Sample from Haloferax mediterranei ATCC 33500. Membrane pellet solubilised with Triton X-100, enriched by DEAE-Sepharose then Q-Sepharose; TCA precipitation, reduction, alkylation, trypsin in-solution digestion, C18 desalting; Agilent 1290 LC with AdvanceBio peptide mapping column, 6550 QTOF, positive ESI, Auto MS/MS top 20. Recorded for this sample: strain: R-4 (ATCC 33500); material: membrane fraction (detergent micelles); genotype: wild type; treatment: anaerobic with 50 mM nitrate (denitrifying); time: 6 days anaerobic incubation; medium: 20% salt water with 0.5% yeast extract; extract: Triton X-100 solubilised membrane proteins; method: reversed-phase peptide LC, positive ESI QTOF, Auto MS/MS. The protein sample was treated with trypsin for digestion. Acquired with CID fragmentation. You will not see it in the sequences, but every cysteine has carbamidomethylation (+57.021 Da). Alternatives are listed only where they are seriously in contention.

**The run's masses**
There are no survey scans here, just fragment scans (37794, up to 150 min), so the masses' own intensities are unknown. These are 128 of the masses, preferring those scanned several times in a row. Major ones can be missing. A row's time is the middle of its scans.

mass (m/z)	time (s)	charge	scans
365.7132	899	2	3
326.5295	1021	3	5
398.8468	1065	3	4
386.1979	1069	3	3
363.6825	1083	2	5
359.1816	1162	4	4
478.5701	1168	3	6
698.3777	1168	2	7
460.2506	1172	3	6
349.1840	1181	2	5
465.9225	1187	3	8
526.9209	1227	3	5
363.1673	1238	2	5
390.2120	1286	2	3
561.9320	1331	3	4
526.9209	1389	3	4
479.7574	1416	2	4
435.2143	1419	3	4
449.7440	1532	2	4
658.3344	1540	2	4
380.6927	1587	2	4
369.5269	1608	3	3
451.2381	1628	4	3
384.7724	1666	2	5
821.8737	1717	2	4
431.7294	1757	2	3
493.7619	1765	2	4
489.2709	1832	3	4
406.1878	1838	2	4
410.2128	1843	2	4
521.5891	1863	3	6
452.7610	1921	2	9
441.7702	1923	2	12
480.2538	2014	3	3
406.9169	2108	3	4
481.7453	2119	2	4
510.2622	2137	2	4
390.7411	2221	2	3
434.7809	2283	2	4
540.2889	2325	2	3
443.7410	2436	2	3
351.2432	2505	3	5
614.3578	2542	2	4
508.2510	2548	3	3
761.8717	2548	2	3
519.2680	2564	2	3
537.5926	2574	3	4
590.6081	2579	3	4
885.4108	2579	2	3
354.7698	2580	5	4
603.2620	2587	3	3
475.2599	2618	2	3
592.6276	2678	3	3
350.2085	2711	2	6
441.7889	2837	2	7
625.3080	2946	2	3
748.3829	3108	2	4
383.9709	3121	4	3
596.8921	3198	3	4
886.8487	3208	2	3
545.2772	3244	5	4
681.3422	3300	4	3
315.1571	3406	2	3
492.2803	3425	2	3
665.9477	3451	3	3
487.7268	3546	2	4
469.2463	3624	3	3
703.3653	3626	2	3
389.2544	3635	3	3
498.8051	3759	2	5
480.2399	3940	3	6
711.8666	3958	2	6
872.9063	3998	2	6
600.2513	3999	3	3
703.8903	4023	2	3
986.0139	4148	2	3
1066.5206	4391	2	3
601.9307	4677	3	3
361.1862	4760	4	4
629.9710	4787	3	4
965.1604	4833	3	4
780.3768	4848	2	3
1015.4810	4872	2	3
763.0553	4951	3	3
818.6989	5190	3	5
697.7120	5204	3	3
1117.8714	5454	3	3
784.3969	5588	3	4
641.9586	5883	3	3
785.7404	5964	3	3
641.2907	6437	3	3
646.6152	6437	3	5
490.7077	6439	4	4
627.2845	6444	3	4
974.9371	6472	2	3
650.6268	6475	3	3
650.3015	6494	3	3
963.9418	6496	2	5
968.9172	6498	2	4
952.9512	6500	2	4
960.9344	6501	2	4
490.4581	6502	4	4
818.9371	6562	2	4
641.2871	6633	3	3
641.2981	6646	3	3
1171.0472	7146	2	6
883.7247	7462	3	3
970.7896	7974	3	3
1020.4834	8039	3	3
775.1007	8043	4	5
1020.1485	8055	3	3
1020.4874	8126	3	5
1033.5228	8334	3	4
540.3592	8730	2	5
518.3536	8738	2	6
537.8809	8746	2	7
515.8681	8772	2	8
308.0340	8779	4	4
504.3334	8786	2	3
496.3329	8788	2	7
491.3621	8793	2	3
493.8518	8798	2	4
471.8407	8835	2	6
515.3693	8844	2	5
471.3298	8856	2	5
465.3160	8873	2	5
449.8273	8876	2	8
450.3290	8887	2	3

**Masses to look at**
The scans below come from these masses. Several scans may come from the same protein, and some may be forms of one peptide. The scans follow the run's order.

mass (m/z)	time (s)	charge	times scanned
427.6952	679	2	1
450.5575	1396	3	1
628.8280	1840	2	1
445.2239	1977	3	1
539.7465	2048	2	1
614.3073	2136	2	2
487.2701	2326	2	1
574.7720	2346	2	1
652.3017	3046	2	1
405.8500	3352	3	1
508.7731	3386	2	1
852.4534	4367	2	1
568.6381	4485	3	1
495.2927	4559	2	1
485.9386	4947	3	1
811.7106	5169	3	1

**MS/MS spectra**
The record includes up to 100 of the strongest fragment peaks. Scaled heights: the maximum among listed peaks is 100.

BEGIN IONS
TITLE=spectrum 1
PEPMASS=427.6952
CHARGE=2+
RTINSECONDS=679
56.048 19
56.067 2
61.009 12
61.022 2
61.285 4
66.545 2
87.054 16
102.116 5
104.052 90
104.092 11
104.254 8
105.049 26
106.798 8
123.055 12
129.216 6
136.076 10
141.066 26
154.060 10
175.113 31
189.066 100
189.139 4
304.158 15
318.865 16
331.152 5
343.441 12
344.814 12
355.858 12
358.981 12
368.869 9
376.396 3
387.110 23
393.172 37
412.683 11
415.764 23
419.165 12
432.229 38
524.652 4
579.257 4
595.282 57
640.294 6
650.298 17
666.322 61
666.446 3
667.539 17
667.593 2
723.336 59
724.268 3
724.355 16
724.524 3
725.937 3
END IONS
Fragment ions: 304.158 y2 | 595.282 y4 | 666.322 y5 | 723.336 y6 | 189.066 b2 | 104.052 imm. M | 136.076 imm. Y
Proposed sequence: MGAYQER - 98%

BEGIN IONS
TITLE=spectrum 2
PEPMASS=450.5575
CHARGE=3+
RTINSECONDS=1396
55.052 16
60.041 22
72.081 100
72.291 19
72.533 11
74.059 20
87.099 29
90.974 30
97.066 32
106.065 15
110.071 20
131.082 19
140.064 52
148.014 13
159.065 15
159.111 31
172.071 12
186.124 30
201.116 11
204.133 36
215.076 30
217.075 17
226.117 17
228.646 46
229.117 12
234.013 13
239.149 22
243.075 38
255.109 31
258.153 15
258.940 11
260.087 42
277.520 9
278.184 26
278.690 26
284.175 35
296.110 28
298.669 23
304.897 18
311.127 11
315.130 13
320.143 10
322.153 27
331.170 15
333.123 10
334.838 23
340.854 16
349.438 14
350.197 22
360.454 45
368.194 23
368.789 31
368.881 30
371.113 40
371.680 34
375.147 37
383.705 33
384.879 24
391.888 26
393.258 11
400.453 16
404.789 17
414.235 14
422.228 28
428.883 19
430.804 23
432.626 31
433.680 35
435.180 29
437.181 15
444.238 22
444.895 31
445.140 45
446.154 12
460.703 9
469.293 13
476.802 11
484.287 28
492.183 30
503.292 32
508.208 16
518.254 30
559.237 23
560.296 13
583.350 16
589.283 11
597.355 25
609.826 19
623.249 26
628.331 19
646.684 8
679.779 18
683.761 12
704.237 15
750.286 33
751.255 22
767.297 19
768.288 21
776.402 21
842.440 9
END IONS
Fragment ions: 322.153 y2 | 437.181 y3 | 623.249 y5 | 767.297 y7 | 433.680 y8^2 | 484.287 b4 | 583.350 b5 | 842.440 b8 | 750.286 y7-NH3 | 375.147 y7-H2O^2 | 239.149 b2-NH3 | 72.081 imm. V
Proposed sequence: VRDLVGSDADM[Oxidation]R - 99%

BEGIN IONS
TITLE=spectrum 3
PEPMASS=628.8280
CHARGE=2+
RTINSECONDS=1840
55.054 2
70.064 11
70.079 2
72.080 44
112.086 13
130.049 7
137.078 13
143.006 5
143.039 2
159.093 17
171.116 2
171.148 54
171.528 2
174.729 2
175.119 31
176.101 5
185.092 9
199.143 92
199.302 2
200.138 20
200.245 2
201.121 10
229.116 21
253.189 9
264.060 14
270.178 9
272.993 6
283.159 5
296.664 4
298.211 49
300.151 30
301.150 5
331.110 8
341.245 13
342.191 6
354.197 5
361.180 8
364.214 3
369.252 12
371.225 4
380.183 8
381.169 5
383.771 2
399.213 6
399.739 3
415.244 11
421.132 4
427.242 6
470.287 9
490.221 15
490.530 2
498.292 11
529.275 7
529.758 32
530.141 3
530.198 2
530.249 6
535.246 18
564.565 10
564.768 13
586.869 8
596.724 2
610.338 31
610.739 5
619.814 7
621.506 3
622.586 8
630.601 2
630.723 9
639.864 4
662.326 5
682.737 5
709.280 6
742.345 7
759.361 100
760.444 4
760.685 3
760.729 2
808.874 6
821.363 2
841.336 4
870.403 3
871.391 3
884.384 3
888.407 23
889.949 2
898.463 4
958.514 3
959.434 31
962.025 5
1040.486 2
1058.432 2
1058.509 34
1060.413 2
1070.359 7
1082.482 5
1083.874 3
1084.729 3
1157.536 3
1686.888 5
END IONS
Fragment ions: 175.119 y1 | 361.180 y3 | 490.221 y4 | 759.361 y7 | 380.183 y7^2 | 888.407 y8 | 959.434 y9 | 1058.509 y10 | 529.758 y10^2 | 199.143 b2 | 298.211 b3 | 369.252 b4 | 498.292 b5 | 742.345 y7-NH3 | 870.403 y8-H2O | 871.391 y8-NH3 | 1040.486 y10-H2O | 171.148 a2 | 619.814 precursor-H2O^2 | 270.178 internal-VVA | 70.064 imm. P | 72.080 imm. V | 112.086 imm. R-NH3
Proposed sequence: VVVAEPTAEGER - 99%

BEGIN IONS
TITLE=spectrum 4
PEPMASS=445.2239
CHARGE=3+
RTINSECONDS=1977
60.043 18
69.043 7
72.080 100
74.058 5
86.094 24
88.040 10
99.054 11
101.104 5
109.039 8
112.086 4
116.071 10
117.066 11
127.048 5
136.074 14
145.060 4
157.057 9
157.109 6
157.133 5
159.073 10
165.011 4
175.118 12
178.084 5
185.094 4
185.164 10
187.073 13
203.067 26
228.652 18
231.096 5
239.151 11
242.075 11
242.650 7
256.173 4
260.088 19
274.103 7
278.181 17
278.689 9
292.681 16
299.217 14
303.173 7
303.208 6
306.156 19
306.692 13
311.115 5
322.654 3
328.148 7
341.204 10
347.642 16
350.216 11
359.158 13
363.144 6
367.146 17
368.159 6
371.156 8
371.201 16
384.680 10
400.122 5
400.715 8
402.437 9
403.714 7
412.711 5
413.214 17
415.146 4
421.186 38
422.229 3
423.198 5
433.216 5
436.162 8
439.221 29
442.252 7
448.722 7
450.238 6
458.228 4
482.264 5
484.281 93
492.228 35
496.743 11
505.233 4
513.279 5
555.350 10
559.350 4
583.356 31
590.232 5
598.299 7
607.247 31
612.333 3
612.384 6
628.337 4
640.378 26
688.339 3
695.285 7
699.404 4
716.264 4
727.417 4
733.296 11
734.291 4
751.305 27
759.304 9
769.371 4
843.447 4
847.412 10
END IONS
Relative to scan 2, this peptide measures about 16.00 Da lighter. The peaks in common include that scan's b4 and b5. Shifted by that mass: scan 2's y2 to 306.156, y3 to 421.186, y5 to 607.247, y7 to 751.305.
Fragment ions: 175.118 y1 | 306.156 y2 | 421.186 y3 | 492.228 y4 | 607.247 y5 | 347.642 y6^2 | 751.305 y7 | 256.173 b2 | 371.201 b3 | 484.281 b4 | 242.650 b4^2 | 583.356 b5 | 640.378 b6 | 727.417 b7 | 157.109 y1-H2O | 590.232 y5-NH3 | 733.296 y7-H2O | 734.291 y7-NH3 | 367.146 y7-H2O^2 | 239.151 b2-NH3 | 412.711 b8-H2O^2 | 413.214 b8-NH3^2 | 448.722 b9-NH3^2 | 612.384 a6 | 439.221 precursor-H2O^3 | 117.066 internal-GS-CO | 127.048 internal-GS-H2O | 145.060 internal-GS | 203.067 internal-SD | 242.075 internal-GSD-H2O | 260.088 internal-GSD | 274.103 internal-SDA | 60.043 imm. S | 72.080 imm. V | 86.094 imm. L/I | 88.040 imm. D | 112.086 imm. R-NH3
Proposed sequence: VRDLVGSDADMR - 99%

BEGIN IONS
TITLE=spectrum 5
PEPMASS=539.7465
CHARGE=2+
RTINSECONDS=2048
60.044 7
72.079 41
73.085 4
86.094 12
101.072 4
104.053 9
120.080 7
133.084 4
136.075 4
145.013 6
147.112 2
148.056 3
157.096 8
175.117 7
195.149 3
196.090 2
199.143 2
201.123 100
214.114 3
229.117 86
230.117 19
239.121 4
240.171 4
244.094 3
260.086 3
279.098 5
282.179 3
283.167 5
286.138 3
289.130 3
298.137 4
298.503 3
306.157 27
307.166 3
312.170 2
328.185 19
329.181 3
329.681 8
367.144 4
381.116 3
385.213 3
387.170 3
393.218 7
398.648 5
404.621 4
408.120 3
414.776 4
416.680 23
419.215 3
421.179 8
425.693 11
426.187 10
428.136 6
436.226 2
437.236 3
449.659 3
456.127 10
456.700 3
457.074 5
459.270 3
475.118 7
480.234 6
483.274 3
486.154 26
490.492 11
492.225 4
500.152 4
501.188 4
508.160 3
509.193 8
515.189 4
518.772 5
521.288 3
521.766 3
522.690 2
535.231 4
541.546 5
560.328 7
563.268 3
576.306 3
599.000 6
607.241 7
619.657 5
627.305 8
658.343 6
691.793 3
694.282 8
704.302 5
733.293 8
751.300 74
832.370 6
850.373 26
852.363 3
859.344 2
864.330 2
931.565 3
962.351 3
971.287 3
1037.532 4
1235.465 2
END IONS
Relative to scan 4, the neutral mass is about 255.17 Da lighter. Shared peaks include that scan's y1, y2, y3, y4, y5 and y7. Moved by the same mass: that scan's b4 to 229.117 (b2 here), b5 to 328.185 (b3 here), b6 to 385.213 (b4 here).
Fragment ions: 175.117 y1 | 306.157 y2 | 421.179 y3 | 492.225 y4 | 607.241 y5 | 694.282 y6 | 751.300 y7 | 850.373 y8 | 425.693 y8^2 | 229.117 b2 | 328.185 b3 | 385.213 b4 | 289.130 y2-NH3 | 733.293 y7-H2O | 367.144 y7-H2O^2 | 832.370 y8-H2O | 416.680 y8-H2O^2 | 201.123 a2 | 157.096 internal-VG | 260.086 internal-GSD | 60.044 imm. S | 72.079 imm. V | 86.094 imm. L/I | 104.053 imm. M
Proposed sequence: DLVGSDADMR - 99%

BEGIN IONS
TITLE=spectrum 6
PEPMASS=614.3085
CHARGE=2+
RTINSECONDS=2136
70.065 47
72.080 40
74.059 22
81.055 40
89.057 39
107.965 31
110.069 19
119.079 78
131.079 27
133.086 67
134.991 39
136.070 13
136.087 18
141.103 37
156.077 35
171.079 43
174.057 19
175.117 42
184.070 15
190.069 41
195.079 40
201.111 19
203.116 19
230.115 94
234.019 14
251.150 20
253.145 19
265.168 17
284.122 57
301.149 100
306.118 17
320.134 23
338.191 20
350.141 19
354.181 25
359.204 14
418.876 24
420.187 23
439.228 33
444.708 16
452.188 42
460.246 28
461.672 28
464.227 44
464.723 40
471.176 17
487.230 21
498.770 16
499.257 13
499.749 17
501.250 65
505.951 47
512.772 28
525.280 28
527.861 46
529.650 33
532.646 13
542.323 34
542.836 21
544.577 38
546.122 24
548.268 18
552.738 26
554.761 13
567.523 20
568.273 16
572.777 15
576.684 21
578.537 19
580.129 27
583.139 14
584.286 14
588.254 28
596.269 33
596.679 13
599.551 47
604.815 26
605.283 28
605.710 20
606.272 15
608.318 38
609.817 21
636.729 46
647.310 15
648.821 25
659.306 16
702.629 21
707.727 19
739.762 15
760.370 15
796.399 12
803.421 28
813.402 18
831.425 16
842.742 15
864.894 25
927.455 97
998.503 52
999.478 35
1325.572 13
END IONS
Fragment ions: 175.117 y1 | 439.228 y3 | 568.273 y4 | 927.455 y7 | 464.227 y7^2 | 998.503 y8 | 499.749 y8^2 | 230.115 b2 | 301.149 b3 | 284.122 b3-NH3 | 74.059 a1 | 70.065 imm. P | 72.080 imm. V
Proposed sequence: TQAPYVETYR - 99%

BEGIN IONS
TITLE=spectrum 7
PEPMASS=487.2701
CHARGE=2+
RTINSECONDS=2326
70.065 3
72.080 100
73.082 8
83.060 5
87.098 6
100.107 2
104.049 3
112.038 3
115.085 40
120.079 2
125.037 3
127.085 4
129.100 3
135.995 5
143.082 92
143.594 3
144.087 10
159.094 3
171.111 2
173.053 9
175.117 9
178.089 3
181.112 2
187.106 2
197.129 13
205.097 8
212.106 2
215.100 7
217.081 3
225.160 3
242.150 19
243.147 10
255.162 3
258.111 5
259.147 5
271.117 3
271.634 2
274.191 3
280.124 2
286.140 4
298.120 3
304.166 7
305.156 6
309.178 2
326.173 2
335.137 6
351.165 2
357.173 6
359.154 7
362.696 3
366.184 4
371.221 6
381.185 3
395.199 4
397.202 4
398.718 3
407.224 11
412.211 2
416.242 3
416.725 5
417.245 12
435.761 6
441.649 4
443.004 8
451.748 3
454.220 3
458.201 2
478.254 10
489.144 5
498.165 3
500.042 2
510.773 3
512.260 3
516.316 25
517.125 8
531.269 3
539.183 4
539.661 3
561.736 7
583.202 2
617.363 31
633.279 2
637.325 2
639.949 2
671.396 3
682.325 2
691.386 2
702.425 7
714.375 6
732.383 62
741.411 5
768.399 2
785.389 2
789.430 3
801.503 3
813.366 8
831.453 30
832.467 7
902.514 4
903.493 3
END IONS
Fragment ions: 175.117 y1 | 304.166 y2 | 417.245 y3 | 516.316 y4 | 617.363 y5 | 732.383 y6 | 831.453 y7 | 451.748 y8^2 | 143.082 b2 | 242.150 b3 | 357.173 b4 | 714.375 y6-H2O | 407.224 y7-H2O^2 | 115.085 a2 | 171.111 internal-AV | 217.081 internal-DT | 286.140 internal-AVD | 72.080 imm. V | 73.082 imm. V isotope | 144.087 b2 isotope
Proposed sequence: AAVDTVLER - 99%

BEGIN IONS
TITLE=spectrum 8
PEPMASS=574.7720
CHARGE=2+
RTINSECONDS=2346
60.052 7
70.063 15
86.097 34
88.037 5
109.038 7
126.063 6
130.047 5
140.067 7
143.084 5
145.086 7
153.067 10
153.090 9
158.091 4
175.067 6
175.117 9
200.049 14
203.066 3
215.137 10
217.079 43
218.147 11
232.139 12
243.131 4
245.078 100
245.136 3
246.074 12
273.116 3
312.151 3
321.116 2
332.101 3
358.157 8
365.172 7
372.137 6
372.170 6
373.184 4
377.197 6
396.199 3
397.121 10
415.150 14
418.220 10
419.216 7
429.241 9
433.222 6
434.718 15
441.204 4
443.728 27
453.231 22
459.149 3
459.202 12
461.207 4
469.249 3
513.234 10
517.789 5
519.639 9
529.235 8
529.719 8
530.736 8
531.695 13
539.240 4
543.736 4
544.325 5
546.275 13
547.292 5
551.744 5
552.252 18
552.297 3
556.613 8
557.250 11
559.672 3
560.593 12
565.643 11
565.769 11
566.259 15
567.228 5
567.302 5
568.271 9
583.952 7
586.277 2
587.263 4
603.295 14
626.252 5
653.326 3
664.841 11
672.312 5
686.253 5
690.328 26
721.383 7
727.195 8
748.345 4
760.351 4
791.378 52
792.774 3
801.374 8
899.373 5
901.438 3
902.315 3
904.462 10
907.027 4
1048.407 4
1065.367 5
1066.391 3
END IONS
Fragment ions: 175.117 y1 | 232.139 y2 | 418.220 y3 | 546.275 y4 | 603.295 y5 | 690.328 y6 | 791.378 y7 | 396.199 y7^2 | 904.462 y8 | 245.078 b2 | 358.157 b3 | 459.202 b4 | 158.091 y1-NH3 | 586.277 y5-NH3 | 672.312 y6-H2O | 443.728 y8-H2O^2 | 441.204 b4-H2O | 899.373 b8-H2O | 88.037 a1 | 217.079 a2 | 565.769 precursor-H2O^2 | 566.259 precursor-NH3^2 | 215.137 internal-LT | 243.131 internal-EL | 273.116 internal-SGQ | 86.097 imm. L/I
Proposed sequence: DELTSGQWGR - 99%

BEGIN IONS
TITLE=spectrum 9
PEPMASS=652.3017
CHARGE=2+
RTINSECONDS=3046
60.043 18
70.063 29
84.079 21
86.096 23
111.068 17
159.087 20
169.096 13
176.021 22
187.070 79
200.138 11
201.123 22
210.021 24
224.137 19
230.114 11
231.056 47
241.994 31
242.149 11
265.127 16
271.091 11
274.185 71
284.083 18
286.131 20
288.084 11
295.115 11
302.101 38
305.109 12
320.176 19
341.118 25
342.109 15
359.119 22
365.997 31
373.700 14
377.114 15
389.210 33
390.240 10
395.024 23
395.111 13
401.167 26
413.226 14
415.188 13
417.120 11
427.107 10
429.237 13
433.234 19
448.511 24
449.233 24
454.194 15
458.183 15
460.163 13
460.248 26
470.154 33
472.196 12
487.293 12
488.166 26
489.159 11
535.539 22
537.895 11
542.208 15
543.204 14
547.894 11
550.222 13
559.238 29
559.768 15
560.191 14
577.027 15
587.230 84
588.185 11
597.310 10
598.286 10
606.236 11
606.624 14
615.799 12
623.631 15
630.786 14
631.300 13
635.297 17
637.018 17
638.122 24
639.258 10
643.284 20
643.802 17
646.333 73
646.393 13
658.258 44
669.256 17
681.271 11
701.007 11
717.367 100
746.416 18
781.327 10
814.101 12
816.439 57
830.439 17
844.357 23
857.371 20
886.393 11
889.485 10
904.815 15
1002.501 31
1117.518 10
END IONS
Fragment ions: 274.185 y2 | 389.210 y3 | 460.248 y4 | 646.333 y5 | 717.367 y6 | 816.439 y7 | 1002.501 y9 | 1117.518 y10 | 187.070 b2 | 302.101 b3 | 359.119 b4 | 488.166 b5 | 587.230 b6 | 658.258 b7 | 844.357 b8 | 284.083 b3-H2O | 470.154 b5-H2O | 460.163 a5 | 559.238 a6 | 643.284 precursor-H2O^2 | 288.084 internal-DDG | 401.167 internal-DGEV
Proposed sequence: ADDGEVAWADVR - 99%

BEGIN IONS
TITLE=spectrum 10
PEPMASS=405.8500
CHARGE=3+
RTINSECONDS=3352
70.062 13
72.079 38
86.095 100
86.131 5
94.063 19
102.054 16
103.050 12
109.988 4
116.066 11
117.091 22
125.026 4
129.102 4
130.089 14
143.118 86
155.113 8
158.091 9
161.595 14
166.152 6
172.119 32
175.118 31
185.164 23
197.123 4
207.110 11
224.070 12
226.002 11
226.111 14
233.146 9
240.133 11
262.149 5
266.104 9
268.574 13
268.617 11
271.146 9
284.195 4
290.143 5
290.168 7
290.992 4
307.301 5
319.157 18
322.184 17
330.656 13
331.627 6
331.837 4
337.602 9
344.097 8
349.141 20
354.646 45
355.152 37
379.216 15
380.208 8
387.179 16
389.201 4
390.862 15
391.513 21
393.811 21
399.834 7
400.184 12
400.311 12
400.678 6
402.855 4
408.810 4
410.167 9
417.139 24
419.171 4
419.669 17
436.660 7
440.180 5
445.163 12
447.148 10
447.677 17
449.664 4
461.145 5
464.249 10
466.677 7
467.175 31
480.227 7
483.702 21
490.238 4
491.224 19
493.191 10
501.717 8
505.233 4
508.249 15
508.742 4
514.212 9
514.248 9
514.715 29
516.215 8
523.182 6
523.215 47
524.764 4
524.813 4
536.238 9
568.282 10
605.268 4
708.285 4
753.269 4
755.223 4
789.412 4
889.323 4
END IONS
Fragment ions: 175.118 y1 | 322.184 y2 | 161.595 y2^2 | 508.249 y4 | 417.139 y7^2 | 466.677 y8^2 | 523.215 y9^2 | 284.195 b3 | 536.238 b5 | 708.285 b7 | 158.091 y1-NH3 | 490.238 y4-H2O | 491.224 y4-NH3 | 605.268 y5-H2O | 514.212 y9-H2O^2 | 143.118 a2 | 72.079 imm. V | 86.095 imm. L/I | 102.054 imm. E
Proposed sequence: GILVDGDEGFR and a calcium ion in place of two protons (+37.947 Da), position not fixed by the fragments - 90%

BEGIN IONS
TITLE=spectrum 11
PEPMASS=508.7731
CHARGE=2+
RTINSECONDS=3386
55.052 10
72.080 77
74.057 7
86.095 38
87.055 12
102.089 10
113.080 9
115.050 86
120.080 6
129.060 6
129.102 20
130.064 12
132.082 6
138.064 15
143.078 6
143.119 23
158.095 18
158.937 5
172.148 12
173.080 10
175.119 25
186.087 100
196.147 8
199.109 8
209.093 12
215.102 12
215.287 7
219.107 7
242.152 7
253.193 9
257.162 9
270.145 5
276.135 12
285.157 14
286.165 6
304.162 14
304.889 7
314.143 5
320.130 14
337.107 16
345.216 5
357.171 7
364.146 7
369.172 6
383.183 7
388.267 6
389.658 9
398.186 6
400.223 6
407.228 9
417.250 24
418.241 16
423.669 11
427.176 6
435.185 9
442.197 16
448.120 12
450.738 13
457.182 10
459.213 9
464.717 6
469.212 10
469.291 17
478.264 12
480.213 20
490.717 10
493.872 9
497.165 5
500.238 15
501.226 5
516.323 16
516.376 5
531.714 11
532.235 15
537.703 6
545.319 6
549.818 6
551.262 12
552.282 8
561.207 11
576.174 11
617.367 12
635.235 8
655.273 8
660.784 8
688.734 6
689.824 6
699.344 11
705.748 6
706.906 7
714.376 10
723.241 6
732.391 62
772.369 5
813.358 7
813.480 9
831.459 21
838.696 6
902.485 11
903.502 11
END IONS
Against scan 7, the neutral mass is about 43.01 Da heavier. Shared peaks include that scan's y1, y2, y3, y4, y5, y6 and y7. Moved by the same mass: that scan's b2 to 186.087, b3 to 285.157.
Fragment ions: 175.119 y1 | 304.162 y2 | 417.250 y3 | 516.323 y4 | 617.367 y5 | 732.391 y6 | 831.459 y7 | 902.485 y8 | 115.050 b1 | 186.087 b2 | 285.157 b3 | 501.226 b5 | 400.223 y3-NH3 | 714.376 y6-H2O | 407.228 y7-H2O^2 | 87.055 a1 | 158.095 a2 | 257.162 a3 | 215.102 internal-VD | 72.080 imm. V | 86.095 imm. L/I
Proposed sequence: [Carbamyl]-AAVDTVLER - 90%

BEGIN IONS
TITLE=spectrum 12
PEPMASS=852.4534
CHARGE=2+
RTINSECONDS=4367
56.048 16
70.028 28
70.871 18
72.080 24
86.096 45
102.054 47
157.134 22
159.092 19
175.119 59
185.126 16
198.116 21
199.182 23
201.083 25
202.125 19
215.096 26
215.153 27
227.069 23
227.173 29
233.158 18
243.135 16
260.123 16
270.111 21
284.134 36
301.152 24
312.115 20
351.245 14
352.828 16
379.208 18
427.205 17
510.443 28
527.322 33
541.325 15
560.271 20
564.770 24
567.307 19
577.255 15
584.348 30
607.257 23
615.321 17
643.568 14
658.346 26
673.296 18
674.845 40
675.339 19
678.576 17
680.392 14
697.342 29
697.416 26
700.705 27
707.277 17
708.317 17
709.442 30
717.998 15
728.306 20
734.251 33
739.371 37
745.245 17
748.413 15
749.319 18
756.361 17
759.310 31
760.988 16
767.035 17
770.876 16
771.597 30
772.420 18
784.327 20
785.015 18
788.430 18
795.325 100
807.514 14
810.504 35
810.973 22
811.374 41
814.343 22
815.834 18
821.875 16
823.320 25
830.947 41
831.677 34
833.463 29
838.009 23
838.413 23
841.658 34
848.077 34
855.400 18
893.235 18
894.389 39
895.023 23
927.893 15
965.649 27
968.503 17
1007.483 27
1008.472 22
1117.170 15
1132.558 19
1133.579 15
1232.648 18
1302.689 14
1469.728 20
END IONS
Fragment ions: 175.119 y1 | 379.208 y3 | 795.325 y7 | 894.389 y8 | 1007.483 y9 | 674.845 y12^2 | 739.371 y13^2 | 227.173 b2 | 527.322 b4 | 584.348 b5 | 697.416 b6 | 810.504 b7 | 541.325 b10^2 | 567.307 b5-NH3 | 680.392 b6-NH3 | 199.182 a2 | 72.080 imm. V | 86.096 imm. L/I | 102.054 imm. E
Proposed sequence: LIEK[Carbamyl]GILVDGDEGFR - 85%

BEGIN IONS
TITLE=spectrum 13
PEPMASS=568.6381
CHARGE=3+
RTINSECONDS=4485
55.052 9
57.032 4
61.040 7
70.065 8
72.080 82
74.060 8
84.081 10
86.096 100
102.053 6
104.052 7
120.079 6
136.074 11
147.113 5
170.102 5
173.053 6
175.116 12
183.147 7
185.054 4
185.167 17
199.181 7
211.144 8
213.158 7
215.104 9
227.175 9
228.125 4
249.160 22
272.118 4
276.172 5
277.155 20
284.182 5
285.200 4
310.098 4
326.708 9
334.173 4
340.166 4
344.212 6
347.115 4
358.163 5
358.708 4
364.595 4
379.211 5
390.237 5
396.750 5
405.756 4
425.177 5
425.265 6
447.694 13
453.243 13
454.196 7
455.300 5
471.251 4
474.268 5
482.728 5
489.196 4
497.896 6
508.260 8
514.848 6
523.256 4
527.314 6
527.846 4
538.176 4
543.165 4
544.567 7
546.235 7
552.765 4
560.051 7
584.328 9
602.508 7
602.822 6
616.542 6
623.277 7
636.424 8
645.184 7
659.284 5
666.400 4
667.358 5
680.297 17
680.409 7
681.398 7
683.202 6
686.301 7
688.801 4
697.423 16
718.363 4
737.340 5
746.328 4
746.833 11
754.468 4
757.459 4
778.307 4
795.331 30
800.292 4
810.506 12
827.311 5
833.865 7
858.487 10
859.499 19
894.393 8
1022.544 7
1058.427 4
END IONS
The same neutral mass as scan 12, at another charge, but 2 min later. Recurring here: scan 12's b2, b4, b6, b7, y1, y3, y7 and y8.
Fragment ions: 175.116 y1 | 379.211 y3 | 508.260 y4 | 623.277 y5 | 680.297 y6 | 795.331 y7 | 894.393 y8 | 447.694 y8^2 | 227.175 b2 | 527.314 b4 | 697.423 b6 | 810.506 b7 | 405.756 b7^2 | 455.300 b8^2 | 778.307 y7-NH3 | 680.409 b6-NH3 | 396.750 b7-H2O^2 | 199.181 a2 | 173.053 internal-DG | 213.158 internal-LV | 215.104 internal-VD | 72.080 imm. V | 86.096 imm. L/I | 102.053 imm. E | 120.079 imm. F
Proposed sequence: LIEK[Carbamyl]GILVDGDEGFR - 85%

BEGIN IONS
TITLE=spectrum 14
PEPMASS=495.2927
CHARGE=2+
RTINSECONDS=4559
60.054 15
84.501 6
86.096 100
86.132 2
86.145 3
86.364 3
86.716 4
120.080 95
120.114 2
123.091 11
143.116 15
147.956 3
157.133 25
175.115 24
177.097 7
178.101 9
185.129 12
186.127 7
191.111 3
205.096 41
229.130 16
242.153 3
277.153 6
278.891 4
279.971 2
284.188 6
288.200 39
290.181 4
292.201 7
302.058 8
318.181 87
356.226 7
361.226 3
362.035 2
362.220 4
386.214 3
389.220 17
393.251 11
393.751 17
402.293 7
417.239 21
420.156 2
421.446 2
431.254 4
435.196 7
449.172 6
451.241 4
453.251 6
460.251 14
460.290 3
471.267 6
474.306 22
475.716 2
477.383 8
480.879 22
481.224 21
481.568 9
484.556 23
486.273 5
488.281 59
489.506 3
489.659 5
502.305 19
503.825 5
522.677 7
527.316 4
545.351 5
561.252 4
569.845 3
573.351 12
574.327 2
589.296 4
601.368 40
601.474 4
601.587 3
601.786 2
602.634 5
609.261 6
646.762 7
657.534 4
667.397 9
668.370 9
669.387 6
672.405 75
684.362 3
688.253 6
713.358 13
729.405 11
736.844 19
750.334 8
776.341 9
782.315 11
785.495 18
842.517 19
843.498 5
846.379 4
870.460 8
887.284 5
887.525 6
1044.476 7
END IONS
Fragment ions: 288.200 y2 | 417.239 y3 | 488.281 y4 | 601.368 y5 | 672.405 y6 | 785.495 y7 | 393.251 y7^2 | 842.517 y8 | 205.096 b2 | 318.181 b3 | 389.220 b4 | 502.305 b5 | 573.351 b6 | 684.362 b7-H2O | 290.181 a3 | 361.226 a4 | 474.306 a5 | 157.133 internal-LA-CO | 185.129 internal-LA | 86.096 imm. L/I | 120.080 imm. F
Proposed sequence: FGLALAEIR - 99%

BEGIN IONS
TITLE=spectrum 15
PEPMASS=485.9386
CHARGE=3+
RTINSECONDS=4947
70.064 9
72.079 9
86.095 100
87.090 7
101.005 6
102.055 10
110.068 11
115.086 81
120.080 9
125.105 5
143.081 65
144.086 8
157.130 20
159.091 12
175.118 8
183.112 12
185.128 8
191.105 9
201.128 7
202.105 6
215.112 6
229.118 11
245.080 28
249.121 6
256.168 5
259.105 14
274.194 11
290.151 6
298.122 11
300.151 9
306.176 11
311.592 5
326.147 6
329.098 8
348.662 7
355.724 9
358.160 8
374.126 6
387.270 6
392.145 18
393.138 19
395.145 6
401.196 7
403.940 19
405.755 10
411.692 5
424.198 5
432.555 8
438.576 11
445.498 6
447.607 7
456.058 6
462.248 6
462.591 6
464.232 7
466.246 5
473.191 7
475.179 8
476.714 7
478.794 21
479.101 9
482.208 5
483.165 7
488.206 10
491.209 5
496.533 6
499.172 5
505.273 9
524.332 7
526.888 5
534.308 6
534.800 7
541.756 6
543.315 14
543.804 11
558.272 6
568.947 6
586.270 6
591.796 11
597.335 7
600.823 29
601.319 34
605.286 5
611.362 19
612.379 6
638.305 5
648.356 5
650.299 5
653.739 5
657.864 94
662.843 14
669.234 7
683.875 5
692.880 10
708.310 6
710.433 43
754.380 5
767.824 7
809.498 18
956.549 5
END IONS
Fragment ions: 175.118 y1 | 387.270 y3 | 524.332 y4 | 611.362 y5 | 710.433 y6 | 355.724 y6^2 | 809.498 y7 | 956.549 y8 | 478.794 y8^2 | 543.315 y9^2 | 600.823 y10^2 | 438.576 y11^3 | 692.880 y12^2 | 143.081 b2 | 256.168 b3 | 534.308 y9-H2O^2 | 534.800 y9-NH3^2 | 648.356 y11-H2O^2 | 683.875 y12-H2O^2 | 115.086 a2 | 358.160 internal-LDE | 392.145 internal-DEF | 72.079 imm. V | 86.095 imm. L/I | 102.055 imm. E | 110.068 imm. H | 120.080 imm. F | 144.086 b2 isotope
Proposed sequence: AALDEFVVSHLVR - 99%

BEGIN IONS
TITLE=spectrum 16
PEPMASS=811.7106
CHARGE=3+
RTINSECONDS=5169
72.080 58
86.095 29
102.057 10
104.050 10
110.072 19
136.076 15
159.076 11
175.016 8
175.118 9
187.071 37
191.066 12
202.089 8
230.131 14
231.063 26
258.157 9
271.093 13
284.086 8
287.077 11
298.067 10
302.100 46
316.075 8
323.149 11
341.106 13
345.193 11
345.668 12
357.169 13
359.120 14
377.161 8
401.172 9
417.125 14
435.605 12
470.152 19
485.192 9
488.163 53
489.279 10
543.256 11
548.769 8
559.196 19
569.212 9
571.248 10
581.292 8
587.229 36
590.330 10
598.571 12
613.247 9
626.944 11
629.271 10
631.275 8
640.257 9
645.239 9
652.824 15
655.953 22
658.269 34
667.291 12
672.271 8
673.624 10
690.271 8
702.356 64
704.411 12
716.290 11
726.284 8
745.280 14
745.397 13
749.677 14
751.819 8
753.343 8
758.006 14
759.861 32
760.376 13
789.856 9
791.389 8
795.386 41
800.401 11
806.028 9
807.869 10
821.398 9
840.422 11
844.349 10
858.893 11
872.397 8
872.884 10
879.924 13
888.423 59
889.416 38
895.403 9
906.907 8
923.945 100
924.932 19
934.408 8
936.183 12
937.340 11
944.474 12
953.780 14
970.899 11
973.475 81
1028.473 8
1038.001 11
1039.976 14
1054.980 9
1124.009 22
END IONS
Relative to scan 9, this peptide measures about 1129.52 Da heavier. Shared peaks include that scan's b2, b3, b4, b5, b6, b7 and b8.
Fragment ions: 175.118 y1 | 345.668 y6^2 | 791.389 y7 | 652.824 y11^2 | 702.356 y12^2 | 759.861 y13^2 | 795.386 y14^2 | 888.423 y15^2 | 923.945 y16^2 | 973.475 y17^2 | 1038.001 y18^2 | 1124.009 y20^2 | 187.071 b2 | 302.100 b3 | 359.120 b4 | 488.163 b5 | 587.229 b6 | 658.269 b7 | 844.349 b8 | 872.397 b16^2 | 879.924 y15-NH3^2 | 284.086 b3-H2O | 341.106 b4-H2O | 470.152 b5-H2O | 569.212 b6-H2O | 640.257 b7-H2O | 906.907 b17-H2O^2 | 159.076 a2 | 806.028 precursor-NH3^3 | 231.063 internal-DD | 417.125 internal-DDGE | 72.080 imm. V | 86.095 imm. L/I | 102.057 imm. E
Proposed sequence: ADDGEVAWADVRDELTSGQWGR - 99%

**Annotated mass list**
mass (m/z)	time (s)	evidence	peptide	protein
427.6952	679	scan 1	MGAYQER	DUF106 domain-containing protein (I3R7I1)
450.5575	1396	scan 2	VRDLVGSDADM[Oxidation]R	DUF106 domain-containing protein (I3R7I1)
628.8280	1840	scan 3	VVVAEPTAEGER	acrR
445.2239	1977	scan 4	VRDLVGSDADMR	DUF106 domain-containing protein (I3R7I1)
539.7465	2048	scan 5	DLVGSDADMR	DUF106 domain-containing protein (I3R7I1)
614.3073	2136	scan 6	TQAPYVETYR	acrR
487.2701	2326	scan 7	AAVDTVLER	DUF106 domain-containing protein (I3R7I1)
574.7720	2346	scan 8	DELTSGQWGR	DUF106 domain-containing protein (I3R7I1)
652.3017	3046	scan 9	ADDGEVAWADVR	DUF106 domain-containing protein (I3R7I1)
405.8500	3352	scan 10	GILVDGDEGFR and a calcium ion in place of two protons (+37.947 Da), position not fixed by the fragments	DUF106 domain-containing protein (I3R7I1)
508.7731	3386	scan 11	[Carbamyl]-AAVDTVLER	DUF106 domain-containing protein (I3R7I1)
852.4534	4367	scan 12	LIEK[Carbamyl]GILVDGDEGFR	DUF106 domain-containing protein (I3R7I1)
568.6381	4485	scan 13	LIEK[Carbamyl]GILVDGDEGFR	DUF106 domain-containing protein (I3R7I1)
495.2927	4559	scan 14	FGLALAEIR	acrR
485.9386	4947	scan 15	AALDEFVVSHLVR	acrR
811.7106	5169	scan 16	ADDGEVAWADVRDELTSGQWGR	DUF106 domain-containing protein (I3R7I1)

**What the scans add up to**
- Scans 1, 2, 4, 5, 7, 8, 9, 10, 11, 12, 13 and 16: 9 peptides of DUF106 domain-containing protein (HFX_2509, I3R7I1). These scans cover residues 8-65 and 172-178 of its 305 residues.
- Scans 3, 6, 14 and 15: 4 peptides of DNA binding protein putative transcriptional regulator (acrR, I3R727). These scans cover residues 109-127, 178-189 and 201-213 of its 217 residues.